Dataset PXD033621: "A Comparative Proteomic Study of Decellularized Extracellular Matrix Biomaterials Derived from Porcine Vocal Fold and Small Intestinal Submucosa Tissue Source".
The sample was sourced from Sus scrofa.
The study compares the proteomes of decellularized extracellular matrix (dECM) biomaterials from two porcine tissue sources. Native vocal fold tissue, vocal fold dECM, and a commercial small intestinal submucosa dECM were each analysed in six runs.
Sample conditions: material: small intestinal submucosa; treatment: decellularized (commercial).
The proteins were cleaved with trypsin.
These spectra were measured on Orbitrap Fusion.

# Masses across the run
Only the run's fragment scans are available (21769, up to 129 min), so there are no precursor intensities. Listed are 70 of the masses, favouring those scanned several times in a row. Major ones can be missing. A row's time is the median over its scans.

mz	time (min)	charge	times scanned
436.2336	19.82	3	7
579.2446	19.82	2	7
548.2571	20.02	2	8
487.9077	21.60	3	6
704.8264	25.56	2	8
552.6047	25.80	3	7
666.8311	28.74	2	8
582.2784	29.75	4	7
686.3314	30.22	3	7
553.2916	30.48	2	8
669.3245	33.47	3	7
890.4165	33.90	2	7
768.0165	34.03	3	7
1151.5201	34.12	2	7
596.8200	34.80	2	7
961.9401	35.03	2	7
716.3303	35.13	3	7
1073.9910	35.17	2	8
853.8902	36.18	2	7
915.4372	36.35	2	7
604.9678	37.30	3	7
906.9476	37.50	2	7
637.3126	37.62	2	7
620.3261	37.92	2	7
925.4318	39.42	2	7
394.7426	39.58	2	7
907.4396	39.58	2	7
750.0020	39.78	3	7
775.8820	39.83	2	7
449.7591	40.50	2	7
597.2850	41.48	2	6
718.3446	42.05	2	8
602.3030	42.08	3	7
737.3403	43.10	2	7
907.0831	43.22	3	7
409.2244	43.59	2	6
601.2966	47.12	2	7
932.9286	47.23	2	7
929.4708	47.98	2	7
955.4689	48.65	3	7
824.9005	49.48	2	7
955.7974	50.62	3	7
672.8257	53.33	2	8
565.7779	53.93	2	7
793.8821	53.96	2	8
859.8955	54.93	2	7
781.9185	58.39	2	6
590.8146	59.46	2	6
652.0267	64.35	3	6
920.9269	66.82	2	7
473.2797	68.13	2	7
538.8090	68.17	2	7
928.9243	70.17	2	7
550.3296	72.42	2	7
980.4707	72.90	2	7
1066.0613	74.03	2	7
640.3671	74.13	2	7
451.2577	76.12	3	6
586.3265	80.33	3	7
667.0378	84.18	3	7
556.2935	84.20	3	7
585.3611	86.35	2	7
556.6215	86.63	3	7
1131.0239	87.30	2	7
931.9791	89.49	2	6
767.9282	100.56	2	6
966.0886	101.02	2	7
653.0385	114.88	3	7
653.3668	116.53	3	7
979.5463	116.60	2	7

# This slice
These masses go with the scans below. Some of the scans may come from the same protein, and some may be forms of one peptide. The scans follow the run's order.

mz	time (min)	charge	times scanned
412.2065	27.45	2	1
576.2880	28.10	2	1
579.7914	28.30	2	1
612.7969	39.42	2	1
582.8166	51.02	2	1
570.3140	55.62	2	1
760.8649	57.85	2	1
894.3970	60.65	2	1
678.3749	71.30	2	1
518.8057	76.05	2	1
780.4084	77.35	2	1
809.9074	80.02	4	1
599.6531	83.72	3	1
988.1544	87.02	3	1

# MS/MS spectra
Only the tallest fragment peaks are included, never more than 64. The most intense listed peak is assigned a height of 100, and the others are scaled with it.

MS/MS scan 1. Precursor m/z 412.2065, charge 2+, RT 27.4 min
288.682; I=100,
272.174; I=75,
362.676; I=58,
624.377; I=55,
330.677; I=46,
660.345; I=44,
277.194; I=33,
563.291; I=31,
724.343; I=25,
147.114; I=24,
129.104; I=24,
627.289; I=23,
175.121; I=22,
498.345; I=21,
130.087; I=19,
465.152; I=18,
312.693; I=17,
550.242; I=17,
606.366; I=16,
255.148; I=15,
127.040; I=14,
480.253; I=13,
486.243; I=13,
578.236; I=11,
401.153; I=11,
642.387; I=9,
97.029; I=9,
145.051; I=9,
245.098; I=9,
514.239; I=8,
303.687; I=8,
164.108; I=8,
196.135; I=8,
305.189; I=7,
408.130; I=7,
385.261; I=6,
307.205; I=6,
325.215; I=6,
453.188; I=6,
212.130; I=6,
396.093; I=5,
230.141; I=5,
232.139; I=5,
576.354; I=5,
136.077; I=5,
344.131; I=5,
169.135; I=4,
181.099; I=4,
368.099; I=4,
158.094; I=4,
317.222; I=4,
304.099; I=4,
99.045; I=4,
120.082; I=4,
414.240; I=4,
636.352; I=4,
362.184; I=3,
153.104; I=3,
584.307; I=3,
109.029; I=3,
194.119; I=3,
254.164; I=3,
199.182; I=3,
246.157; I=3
Potential peptides:
  VPM[Oxidation]M[Dioxidation]GIK	0.90
From: Serpin domain-containing protein (LOC396684, F1SCC7)
Fragment assignments: y1-H2O (129.104) | y1-NH3 (130.087) | y1 (147.114) | a2 (169.135) | y3 (317.222) | y6-CH4SO++ (330.677) | y6++ (362.676) | y4 (480.253) | y5-CH4SO (563.291) | y5 (627.289) | y6-CH4SO (660.345) | y6 (724.343)

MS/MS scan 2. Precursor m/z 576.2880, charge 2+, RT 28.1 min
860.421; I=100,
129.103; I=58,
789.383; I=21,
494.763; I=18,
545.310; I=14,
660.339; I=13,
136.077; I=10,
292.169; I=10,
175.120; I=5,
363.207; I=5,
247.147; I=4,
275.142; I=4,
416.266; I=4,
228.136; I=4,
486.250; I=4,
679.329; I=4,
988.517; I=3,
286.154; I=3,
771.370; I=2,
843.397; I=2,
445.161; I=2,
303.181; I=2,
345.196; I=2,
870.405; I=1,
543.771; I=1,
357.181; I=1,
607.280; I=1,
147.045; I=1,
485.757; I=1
Potential peptides:
  YKAEDEIQR	0.99
From: Heat shock 70 kDa protein 1B (HSPA1B, Q6S4N2) (or a close relative)
Fragment assignments: imm(Y) (136.077) | y1 (175.120) | b2-NH3 (275.142) | y2-NH3 (286.154) | b2 (292.169) | y2 (303.181) | b3-H2O (345.196) | b3 (363.207) | y3 (416.266) | internal-AEDE (445.161) | y8-H2O++ (485.757) | y8-NH3++ (486.250) | y8++ (494.763) | y4 (545.310) | b5 (607.280) | y5 (660.339) | y6-H2O (771.370) | y6 (789.383) | y7-NH3 (843.397) | y7 (860.421) | y8 (988.517)

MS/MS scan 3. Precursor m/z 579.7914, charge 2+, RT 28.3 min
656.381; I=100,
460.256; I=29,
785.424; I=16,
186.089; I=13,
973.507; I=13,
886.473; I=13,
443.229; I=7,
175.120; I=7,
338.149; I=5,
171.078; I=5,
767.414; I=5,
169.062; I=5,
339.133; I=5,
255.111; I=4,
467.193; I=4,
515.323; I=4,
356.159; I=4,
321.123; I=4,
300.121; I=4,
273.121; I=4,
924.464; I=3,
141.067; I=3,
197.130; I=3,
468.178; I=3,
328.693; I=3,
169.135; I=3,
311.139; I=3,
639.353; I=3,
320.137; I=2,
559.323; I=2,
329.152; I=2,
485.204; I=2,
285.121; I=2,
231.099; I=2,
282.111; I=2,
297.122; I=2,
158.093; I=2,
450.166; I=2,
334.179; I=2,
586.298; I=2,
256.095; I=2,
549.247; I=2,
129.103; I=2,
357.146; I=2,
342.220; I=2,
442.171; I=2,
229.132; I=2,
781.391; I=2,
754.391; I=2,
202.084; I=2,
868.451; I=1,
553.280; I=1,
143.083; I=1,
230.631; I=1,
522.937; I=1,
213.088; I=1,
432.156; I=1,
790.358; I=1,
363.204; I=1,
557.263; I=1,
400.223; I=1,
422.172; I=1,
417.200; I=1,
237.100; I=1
Potential peptides:
  ANSTEPVPSTR	0.99
From: Villin-1 (VIL1, Q29261)
Fragment assignments: a2 (158.093) | b2-NH3 (169.062) | internal-PV-CO (169.135) | y1 (175.120) | b2 (186.089) | internal-PV (197.130) | internal-NS (202.084) | internal-TE-H2O (213.088) | internal-TE (231.099) | b3-H2O (255.111) | b3-NH3 (256.095) | b3 (273.121) | y6++ (328.693) | b4-H2O (356.159) | b4-NH3 (357.146) | y3 (363.204) | y4-NH3 (443.229) | y4 (460.256) | b5-H2O (485.204) | y5 (559.323) | y6-NH3 (639.353) | y6 (656.381) | y7-H2O (767.414) | y7 (785.424) | y8-H2O (868.451) | y8 (886.473) | y9 (973.507)

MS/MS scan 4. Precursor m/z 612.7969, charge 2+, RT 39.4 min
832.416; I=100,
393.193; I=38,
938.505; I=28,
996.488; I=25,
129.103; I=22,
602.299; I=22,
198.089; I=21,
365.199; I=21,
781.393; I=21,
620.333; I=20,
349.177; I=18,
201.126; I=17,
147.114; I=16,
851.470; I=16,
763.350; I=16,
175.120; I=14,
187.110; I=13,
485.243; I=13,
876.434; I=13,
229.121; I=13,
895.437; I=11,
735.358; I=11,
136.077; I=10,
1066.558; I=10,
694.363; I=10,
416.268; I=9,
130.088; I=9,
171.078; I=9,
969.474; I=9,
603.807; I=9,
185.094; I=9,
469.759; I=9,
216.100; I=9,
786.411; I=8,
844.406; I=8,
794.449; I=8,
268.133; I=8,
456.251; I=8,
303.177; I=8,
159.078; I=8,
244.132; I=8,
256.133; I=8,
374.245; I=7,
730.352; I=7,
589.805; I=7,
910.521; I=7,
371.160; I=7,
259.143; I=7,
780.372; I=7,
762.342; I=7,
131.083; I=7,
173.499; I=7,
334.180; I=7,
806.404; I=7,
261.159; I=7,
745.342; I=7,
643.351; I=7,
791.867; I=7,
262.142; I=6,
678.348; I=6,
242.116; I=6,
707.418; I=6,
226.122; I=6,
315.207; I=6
Potential peptides:
  VETNSYDIQR	0.99
From: Villin-1 (VIL1, Q29261)
Fragment assignments: imm(Y) (136.077) | y1 (175.120) | a2 (201.126) | b2 (229.121) | y2 (303.177) | y3 (416.268) | p-H2O++ (603.807) | y5 (694.363) | y6 (781.393) | y7 (895.437) | y8 (996.488)

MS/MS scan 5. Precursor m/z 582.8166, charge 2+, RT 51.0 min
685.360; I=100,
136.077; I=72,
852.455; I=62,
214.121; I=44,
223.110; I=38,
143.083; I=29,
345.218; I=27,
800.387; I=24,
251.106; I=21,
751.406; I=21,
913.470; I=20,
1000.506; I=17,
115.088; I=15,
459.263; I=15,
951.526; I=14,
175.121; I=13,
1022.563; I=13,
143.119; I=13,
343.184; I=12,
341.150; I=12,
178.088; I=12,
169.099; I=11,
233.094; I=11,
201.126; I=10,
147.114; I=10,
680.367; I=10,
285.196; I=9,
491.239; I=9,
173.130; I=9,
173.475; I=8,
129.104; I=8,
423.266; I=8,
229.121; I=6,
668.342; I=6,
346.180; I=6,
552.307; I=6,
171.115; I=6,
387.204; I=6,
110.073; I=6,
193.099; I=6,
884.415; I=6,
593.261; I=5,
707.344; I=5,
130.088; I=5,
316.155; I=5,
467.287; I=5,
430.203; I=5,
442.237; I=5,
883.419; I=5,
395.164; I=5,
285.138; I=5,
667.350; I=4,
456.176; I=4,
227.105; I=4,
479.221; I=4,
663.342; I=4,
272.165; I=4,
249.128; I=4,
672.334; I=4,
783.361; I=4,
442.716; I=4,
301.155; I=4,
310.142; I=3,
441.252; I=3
Potential peptides:
  AAAVTAQEYLK	0.99
From: Villin-1 (VIL1, Q29261)
Fragment assignments: a2 (115.088) | y1-H2O (129.104) | y1-NH3 (130.088) | imm(Y) (136.077) | b2 (143.083) | y1 (147.114) | b3 (214.121) | internal-AVT (272.165) | internal-TAQ (301.155) | y3 (423.266) | y4 (552.307) | y5-NH3 (663.342) | y5 (680.367) | y6 (751.406) | y7 (852.455) | y8 (951.526) | y9 (1022.563)
Apparently also in the isolation window: YSLDPENPTK (2+), giving b2 (251.106) | y3 (345.218) | y4 (459.263) | b4 (479.221) | y6 (685.360) | y7 (800.387) | y8 (913.470) | y9 (1000.506)

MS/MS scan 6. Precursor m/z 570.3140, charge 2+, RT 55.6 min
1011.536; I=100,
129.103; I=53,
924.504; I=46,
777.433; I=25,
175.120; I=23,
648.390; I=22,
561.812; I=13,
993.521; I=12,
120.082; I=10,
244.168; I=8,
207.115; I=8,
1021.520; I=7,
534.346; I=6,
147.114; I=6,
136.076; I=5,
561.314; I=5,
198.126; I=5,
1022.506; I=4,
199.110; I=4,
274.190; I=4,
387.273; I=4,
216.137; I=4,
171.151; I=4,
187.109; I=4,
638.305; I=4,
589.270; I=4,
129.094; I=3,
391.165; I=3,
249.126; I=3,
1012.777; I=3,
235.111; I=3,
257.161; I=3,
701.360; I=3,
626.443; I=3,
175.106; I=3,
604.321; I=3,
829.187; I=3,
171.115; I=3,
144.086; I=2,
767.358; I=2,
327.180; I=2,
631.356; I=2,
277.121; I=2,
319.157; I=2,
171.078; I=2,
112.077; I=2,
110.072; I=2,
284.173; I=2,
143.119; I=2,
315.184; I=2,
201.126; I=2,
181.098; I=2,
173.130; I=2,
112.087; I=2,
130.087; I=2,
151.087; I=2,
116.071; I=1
Potential peptides:
  KSFENFIVR	0.99
From: Serpin domain-containing protein (LOC396684, F1SCC7)
Fragment assignments: imm(R-NH3) (112.087) | imm(F) (120.082) | y1 (175.120) | b2-H2O (198.126) | b2-NH3 (199.110) | internal-SF-CO (207.115) | b2 (216.137) | internal-SF (235.111) | internal-FE-CO (249.126) | y2-NH3 (257.161) | y2 (274.190) | internal-FE (277.121) | y3 (387.273) | internal-FEN (391.165) | y4 (534.346) | p-H2O++ (561.314) | p-NH3++ (561.812) | b5-NH3 (589.270) | y5 (648.390) | y6 (777.433) | y7 (924.504) | y8-H2O (993.521) | y8 (1011.536)

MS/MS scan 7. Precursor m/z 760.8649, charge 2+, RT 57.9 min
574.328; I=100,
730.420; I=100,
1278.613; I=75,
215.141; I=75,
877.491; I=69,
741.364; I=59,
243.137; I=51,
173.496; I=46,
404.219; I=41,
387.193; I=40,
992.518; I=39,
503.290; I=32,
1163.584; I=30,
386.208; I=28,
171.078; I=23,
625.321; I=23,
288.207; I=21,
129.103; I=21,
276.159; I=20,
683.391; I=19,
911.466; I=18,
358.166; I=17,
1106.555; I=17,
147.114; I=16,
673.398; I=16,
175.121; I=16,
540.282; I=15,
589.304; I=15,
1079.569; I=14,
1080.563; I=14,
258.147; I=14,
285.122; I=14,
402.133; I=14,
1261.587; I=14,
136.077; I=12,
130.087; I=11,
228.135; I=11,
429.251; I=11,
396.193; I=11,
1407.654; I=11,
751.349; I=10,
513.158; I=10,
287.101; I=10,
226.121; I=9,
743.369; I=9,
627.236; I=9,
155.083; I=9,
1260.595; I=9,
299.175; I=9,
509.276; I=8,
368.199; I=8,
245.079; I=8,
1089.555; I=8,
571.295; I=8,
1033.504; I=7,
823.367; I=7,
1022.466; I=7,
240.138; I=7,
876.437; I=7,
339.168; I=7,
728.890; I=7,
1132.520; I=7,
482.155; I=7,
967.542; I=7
Potential peptides:
  IEDGNDFGVAVQEK	0.99
From: Proteasome activator complex subunit 2 (PSME2, Q863Z0)
Fragment assignments: y1-H2O (129.103) | y1-NH3 (130.087) | y1 (147.114) | a2 (215.141) | internal-VQ (228.135) | b2 (243.137) | internal-ED (245.079) | y2-H2O (258.147) | y2 (276.159) | internal-DGN (287.101) | internal-AVQ (299.175) | b3 (358.166) | y3-H2O (386.208) | y3-NH3 (387.193) | internal-DGND (402.133) | y3 (404.219) | y4 (503.290) | y5 (574.328) | b6-NH3 (627.236) | y6 (673.398) | y7 (730.420) | y8 (877.491) | y9 (992.518) | y10 (1106.555) | y11 (1163.584) | y12-H2O (1260.595) | y12-NH3 (1261.587) | y12 (1278.613) | y13 (1407.654)

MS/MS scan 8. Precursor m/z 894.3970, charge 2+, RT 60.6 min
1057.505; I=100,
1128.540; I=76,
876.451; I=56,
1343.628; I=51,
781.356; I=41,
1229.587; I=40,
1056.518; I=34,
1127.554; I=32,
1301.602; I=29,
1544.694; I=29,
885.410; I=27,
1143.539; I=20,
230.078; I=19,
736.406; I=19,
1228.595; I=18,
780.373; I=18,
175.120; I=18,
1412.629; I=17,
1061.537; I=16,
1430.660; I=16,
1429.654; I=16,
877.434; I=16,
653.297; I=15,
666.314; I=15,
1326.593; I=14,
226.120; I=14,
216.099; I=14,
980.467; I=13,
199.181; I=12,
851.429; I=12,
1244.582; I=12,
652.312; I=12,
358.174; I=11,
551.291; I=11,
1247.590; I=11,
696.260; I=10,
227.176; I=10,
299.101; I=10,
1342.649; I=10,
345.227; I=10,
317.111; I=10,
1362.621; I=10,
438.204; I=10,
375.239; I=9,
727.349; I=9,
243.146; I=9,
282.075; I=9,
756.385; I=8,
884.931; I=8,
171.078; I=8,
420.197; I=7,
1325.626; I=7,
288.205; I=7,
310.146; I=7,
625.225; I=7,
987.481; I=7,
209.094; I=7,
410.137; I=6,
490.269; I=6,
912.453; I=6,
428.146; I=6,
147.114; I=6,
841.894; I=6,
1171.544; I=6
Potential peptides:
  DDSQNTAYLQM[Dioxidation]NSLR	0.90
From: IgG heavy chain (IGHG, L8B0R9)
Fragment assignments: y1 (175.120) | y2 (288.205) | y3 (375.239) | b4-H2O (428.146) | y5 (652.312) | y12-NH3++ (727.349) | y6 (780.373) | p-H2O++ (885.410) | y8 (1056.518) | y9 (1127.554) | y10 (1228.595) | y11-NH3 (1325.626) | y11 (1342.649)

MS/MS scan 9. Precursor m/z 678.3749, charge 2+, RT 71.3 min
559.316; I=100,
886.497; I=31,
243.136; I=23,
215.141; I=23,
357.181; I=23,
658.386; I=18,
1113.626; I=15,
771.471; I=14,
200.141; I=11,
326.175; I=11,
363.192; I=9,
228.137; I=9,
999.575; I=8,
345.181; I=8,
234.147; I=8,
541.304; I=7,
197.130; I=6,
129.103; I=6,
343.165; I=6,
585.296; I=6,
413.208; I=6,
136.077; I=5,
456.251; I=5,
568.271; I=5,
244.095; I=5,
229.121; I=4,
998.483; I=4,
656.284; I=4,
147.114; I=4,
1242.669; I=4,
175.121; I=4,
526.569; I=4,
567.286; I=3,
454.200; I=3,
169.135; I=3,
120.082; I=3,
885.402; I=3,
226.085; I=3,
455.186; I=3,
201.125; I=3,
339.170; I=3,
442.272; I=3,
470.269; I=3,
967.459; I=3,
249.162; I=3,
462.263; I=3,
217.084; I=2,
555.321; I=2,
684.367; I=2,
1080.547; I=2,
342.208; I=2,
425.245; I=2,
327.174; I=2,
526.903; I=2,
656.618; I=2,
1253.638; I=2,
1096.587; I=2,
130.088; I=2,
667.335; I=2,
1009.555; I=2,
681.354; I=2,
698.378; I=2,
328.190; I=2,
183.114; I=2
Potential peptides:
  IENLDLVPVESK	0.99
From: Villin-1 (VIL1, Q29261)
Fragment assignments: y1-H2O (129.103) | y1-NH3 (130.088) | y1 (147.114) | internal-VP-CO (169.135) | internal-VP (197.130) | internal-NL-CO (200.141) | internal-LD-CO (201.125) | a2 (215.141) | internal-ES (217.084) | internal-EN-H2O (226.085) | internal-NL (228.137) | internal-LD (229.121) | y2 (234.147) | b2 (243.136) | internal-EN (244.095) | internal-PVE (326.175) | internal-DLV (328.190) | b3-H2O (339.170) | internal-LDL (342.208) | internal-NLD (343.165) | y3-H2O (345.181) | b3 (357.181) | y3 (363.192) | internal-PVES (413.208) | internal-DLVP (425.245) | a4 (442.272) | internal-NLDL (456.251) | y4 (462.263) | b4 (470.269) | y5-H2O (541.304) | y5 (559.316) | b5-H2O (567.286) | b5-NH3 (568.271) | b5 (585.296) | y6 (658.386) | b6-NH3 (681.354) | b6 (698.378) | y7 (771.471) | y8 (886.497) | y9 (999.575) | y10 (1113.626) | y11 (1242.669)

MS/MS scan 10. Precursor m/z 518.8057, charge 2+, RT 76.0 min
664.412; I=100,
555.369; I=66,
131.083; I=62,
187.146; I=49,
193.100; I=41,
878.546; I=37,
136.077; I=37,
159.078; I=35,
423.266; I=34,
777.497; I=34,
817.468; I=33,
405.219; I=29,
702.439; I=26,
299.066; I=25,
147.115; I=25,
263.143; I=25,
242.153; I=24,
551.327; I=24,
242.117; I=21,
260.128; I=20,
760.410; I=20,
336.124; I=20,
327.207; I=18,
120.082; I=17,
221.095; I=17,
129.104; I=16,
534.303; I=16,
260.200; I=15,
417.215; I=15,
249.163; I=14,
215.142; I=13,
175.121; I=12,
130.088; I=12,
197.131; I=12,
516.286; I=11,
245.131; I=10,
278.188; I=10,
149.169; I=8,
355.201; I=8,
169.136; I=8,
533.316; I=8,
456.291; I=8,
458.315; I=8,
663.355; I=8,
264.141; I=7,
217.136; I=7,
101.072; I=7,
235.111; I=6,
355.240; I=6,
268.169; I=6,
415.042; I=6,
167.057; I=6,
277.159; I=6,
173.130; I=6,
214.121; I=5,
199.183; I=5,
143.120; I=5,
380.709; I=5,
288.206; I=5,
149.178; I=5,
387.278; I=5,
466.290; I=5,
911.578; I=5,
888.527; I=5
Potential peptides:
  SATILQYLK	0.99
From: Coagulation factor IX (F9, P16293)
Fragment assignments: imm(Q) (101.072) | y1-H2O (129.104) | y1-NH3 (130.088) | a2 (131.083) | imm(Y) (136.077) | y1 (147.115) | b2 (159.078) | internal-TI-CO (187.146) | internal-TI-H2O (197.131) | internal-TI (215.142) | b3-H2O (242.117) | internal-LQ (242.153) | internal-YL-CO (249.163) | b3 (260.128) | y2 (260.200) | internal-YL (277.159) | b4-H2O (355.201) | internal-ILQ (355.240) | internal-LQY (405.219) | y3 (423.266) | internal-TILQ (456.291) | y8-H2O++ (466.290) | y4-H2O (533.316) | y4-NH3 (534.303) | y4 (551.327) | y5 (664.412) | y6 (777.497) | y7 (878.546)
Apparently also in the isolation window: GYDFPAVLR (2+), giving y1 (175.121) | b2 (221.095) | y2 (288.206) | b3 (336.124) | y3 (387.278) | y4 (458.315) | y5 (555.369) | y6 (702.439) | y7 (817.468)

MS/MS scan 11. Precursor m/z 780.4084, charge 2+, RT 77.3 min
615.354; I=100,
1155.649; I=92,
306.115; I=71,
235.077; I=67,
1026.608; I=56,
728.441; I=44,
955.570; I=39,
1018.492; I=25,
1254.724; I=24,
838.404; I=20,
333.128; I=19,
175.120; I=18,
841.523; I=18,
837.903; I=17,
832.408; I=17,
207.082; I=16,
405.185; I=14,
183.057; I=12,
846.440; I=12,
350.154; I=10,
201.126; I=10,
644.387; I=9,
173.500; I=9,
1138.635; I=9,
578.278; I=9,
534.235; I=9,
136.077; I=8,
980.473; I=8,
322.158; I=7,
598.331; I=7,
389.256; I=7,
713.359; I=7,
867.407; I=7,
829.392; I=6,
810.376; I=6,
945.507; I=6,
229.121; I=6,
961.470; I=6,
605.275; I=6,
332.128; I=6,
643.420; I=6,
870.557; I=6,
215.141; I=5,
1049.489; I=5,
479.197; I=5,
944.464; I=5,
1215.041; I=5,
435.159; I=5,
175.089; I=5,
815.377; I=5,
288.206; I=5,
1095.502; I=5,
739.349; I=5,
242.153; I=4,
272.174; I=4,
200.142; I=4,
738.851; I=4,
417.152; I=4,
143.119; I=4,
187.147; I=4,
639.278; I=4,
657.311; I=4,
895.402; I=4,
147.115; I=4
Potential peptides:
  M[Dioxidation]AAVEANLLPETLR	0.85
From: Serpin domain-containing protein (LOC396684, F1SCC7)
Fragment assignments: y1 (175.120) | internal-TL-CO (187.147) | internal-VE-CO (201.126) | a2 (207.082) | internal-TL (215.141) | internal-VE (229.121) | b2 (235.077) | internal-AAV (242.153) | y2 (288.206) | b3 (306.115) | y3 (389.256) | b4 (405.185) | b5 (534.235) | y5-NH3 (598.331) | y5 (615.354) | y6 (728.441) | b8-NH3 (815.377) | y7 (841.523) | y8 (955.570) | y9 (1026.608) | y10-NH3 (1138.635) | y10 (1155.649) | y11 (1254.724)

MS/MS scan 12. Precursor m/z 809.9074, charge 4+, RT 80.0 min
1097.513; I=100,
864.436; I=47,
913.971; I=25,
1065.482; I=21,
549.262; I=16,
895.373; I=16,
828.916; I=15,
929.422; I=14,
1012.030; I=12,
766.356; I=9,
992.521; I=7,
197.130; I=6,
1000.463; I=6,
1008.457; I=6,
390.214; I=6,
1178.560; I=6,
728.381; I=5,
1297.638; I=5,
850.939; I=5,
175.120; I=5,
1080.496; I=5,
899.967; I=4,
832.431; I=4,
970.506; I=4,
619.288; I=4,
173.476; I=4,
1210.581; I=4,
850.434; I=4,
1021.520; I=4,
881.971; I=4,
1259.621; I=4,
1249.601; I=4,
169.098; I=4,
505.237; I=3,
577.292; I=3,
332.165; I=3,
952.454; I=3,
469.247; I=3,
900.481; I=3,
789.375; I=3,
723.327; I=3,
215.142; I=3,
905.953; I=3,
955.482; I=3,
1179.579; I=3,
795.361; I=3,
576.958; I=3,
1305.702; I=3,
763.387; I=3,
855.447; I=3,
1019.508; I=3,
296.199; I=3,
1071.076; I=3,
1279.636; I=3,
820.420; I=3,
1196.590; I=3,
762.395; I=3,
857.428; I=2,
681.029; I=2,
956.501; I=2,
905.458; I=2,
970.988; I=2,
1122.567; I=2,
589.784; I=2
Potential peptides:
  M[Oxidation]KEIAEAYLGHPVSNAVITVPAYFNDSQR	0.99
From: Heat shock 70 kDa protein 1B (HSPA1B, Q6S4N2)
Fragment assignments: internal-PA (169.098) | y1 (175.120) | internal-PV (197.130) | internal-IT (215.142) | internal-PAY (332.165) | y3 (390.214) | internal-PVSNA (469.247) | y4 (505.237) | y9++ (549.262) | y10-H2O++ (589.784) | y5 (619.288) | b19+++ (681.029) | b13++ (728.381) | y21+++ (762.395) | b14-NH3++ (763.387) | y6 (766.356) | b15++ (828.916) | b16++ (864.436) | b17-NH3++ (905.458) | b17-NH3++ iso1 (905.953) | b17++ (913.971) | y7 (929.422) | b8 (952.454) | b18++ (970.506) | y8 (1000.463) | b19-H2O++ (1012.030) | b28+++ (1021.520) | y9-NH3 (1080.496) | y9 (1097.513) | b10 (1122.567) | y10-H2O (1178.560) | y10 (1196.590) | b11 (1259.621) | y11-H2O (1279.636) | y11 (1297.638)

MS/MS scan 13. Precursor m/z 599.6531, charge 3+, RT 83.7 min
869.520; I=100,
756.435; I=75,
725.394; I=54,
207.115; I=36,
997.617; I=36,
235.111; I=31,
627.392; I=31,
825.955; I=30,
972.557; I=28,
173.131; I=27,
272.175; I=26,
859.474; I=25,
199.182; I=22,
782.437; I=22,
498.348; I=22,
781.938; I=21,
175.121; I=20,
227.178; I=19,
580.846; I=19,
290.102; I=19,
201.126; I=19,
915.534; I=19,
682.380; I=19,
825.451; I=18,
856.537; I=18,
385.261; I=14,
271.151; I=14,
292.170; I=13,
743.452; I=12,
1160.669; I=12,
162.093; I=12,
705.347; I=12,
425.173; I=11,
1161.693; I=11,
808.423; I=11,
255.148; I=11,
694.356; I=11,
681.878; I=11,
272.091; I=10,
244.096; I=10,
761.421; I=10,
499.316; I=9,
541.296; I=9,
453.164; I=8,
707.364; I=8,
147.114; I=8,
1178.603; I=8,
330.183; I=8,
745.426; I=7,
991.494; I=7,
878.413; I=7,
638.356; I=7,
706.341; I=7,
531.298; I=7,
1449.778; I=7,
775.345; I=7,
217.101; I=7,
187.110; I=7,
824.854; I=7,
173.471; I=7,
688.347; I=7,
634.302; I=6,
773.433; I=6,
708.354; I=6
Potential peptides:
  FSISSDYKLEEILPR	0.99
From: Serpin domain-containing protein (LOC396684, F1SCC7)
Fragment assignments: internal-SI-CO (173.131) | y1 (175.121) | internal-IL-CO (199.182) | internal-SI (201.126) | a2 (207.115) | b2-H2O (217.101) | internal-IL (227.178) | b2 (235.111) | y2-NH3 (255.148) | internal-SSD-H2O (272.091) | y2 (272.175) | internal-SSD (290.102) | internal-YK (292.170) | b3-H2O (330.183) | y3 (385.261) | internal-SSDY (453.164) | y4 (498.348) | y8++ (499.316) | y9++ (580.846) | y5 (627.392) | y10++ (638.356) | y11++ (681.878) | y12++ (725.394) | y6 (756.435) | y13++ (781.938) | y13++ iso1 (782.437) | y14++ (825.451) | y14++ iso1 (825.955) | y7 (869.520) | y8 (997.617) | y12 (1449.778)

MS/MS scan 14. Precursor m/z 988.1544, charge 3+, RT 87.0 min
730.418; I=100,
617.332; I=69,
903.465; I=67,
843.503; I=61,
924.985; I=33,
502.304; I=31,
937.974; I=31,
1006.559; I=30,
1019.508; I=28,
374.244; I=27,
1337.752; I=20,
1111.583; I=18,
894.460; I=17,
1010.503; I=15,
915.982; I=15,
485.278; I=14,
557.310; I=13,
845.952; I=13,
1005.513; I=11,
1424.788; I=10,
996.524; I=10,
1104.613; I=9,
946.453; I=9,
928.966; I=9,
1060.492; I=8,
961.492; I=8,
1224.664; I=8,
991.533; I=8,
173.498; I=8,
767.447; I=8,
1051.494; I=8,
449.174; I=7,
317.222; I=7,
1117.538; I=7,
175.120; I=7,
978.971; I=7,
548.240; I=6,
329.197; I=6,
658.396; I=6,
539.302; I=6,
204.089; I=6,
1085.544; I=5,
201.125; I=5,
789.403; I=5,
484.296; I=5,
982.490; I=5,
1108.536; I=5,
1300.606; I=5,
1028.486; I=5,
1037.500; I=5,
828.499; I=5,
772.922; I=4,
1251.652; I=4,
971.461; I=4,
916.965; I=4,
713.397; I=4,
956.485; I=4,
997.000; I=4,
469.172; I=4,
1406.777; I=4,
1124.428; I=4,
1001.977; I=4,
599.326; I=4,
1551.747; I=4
Potential peptides:
  EVATRPLTQDLLSHEDC[Trioxidation]YILDQGGLK	0.90
From: Villin-1 (VIL1, Q29261)
Fragment assignments: a2 (201.125) | y3 (317.222) | internal-ATR (329.197) | y4 (374.244) | internal-SHED (469.172) | y5-NH3 (485.278) | y5 (502.304) | b5-H2O (539.302) | b5 (557.310) | y6-H2O (599.326) | y6 (617.332) | y7-NH3 (713.397) | y7 (730.418) | b7 (767.447) | b14-NH3++ (772.922) | y8 (843.503) | b15++ (845.952) | b16-H2O++ (894.460) | b16++ (903.465) | b17++ (978.971) | p-NH3+++ (982.490) | y9 (1006.559) | b18-H2O++ (1051.494) | b18++ (1060.492) | b10 (1111.583) | b11 (1224.664) | b12 (1337.752) | b13-H2O (1406.777) | b13 (1424.788)

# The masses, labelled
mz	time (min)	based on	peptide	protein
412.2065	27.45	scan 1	VPM[Oxidation]M[Dioxidation]GIK	Serpin domain-containing protein (F1SCC7)
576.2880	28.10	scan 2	YKAEDEIQR	HSPA1B (or a close relative)
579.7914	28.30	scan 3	ANSTEPVPSTR	VIL1
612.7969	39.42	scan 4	VETNSYDIQR	VIL1
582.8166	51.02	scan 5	AAAVTAQEYLK	VIL1
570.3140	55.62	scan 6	KSFENFIVR	Serpin domain-containing protein (F1SCC7)
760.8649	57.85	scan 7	IEDGNDFGVAVQEK	PSME2
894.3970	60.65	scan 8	DDSQNTAYLQM[Dioxidation]NSLR	IGHG
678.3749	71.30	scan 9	IENLDLVPVESK	VIL1
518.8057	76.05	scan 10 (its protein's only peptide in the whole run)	SATILQYLK	F9 (rests on one peptide)
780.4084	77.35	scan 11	M[Dioxidation]AAVEANLLPETLR	Serpin domain-containing protein (F1SCC7)
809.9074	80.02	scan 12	M[Oxidation]KEIAEAYLGHPVSNAVITVPAYFNDSQR	HSPA1B
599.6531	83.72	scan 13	FSISSDYKLEEILPR	Serpin domain-containing protein (F1SCC7)
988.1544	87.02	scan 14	EVATRPLTQDLLSHEDC[Trioxidation]YILDQGGLK	VIL1

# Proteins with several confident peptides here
- Scans 1, 6, 11 and 13: 4 peptides of Serpin domain-containing protein (LOC396684, F1SCC7). These scans cover residues 272-278, 315-328, 347-361 and 414-422 of its 451 residues.
- Scans 2 and 12: 2 peptides of Heat shock 70 kDa protein 1B (HSPA1B, Q6S4N2). These scans cover residues 127-155 and 525-533 of its 641 residues. 1 of the peptides could also come from a close relative.
- Scans 3, 4, 5, 9 and 14: 5 peptides of Villin-1 (VIL1, Q29261). These scans cover residues 129-138, 269-294, 405-416, 506-516 and 673-683 of its 827 residues.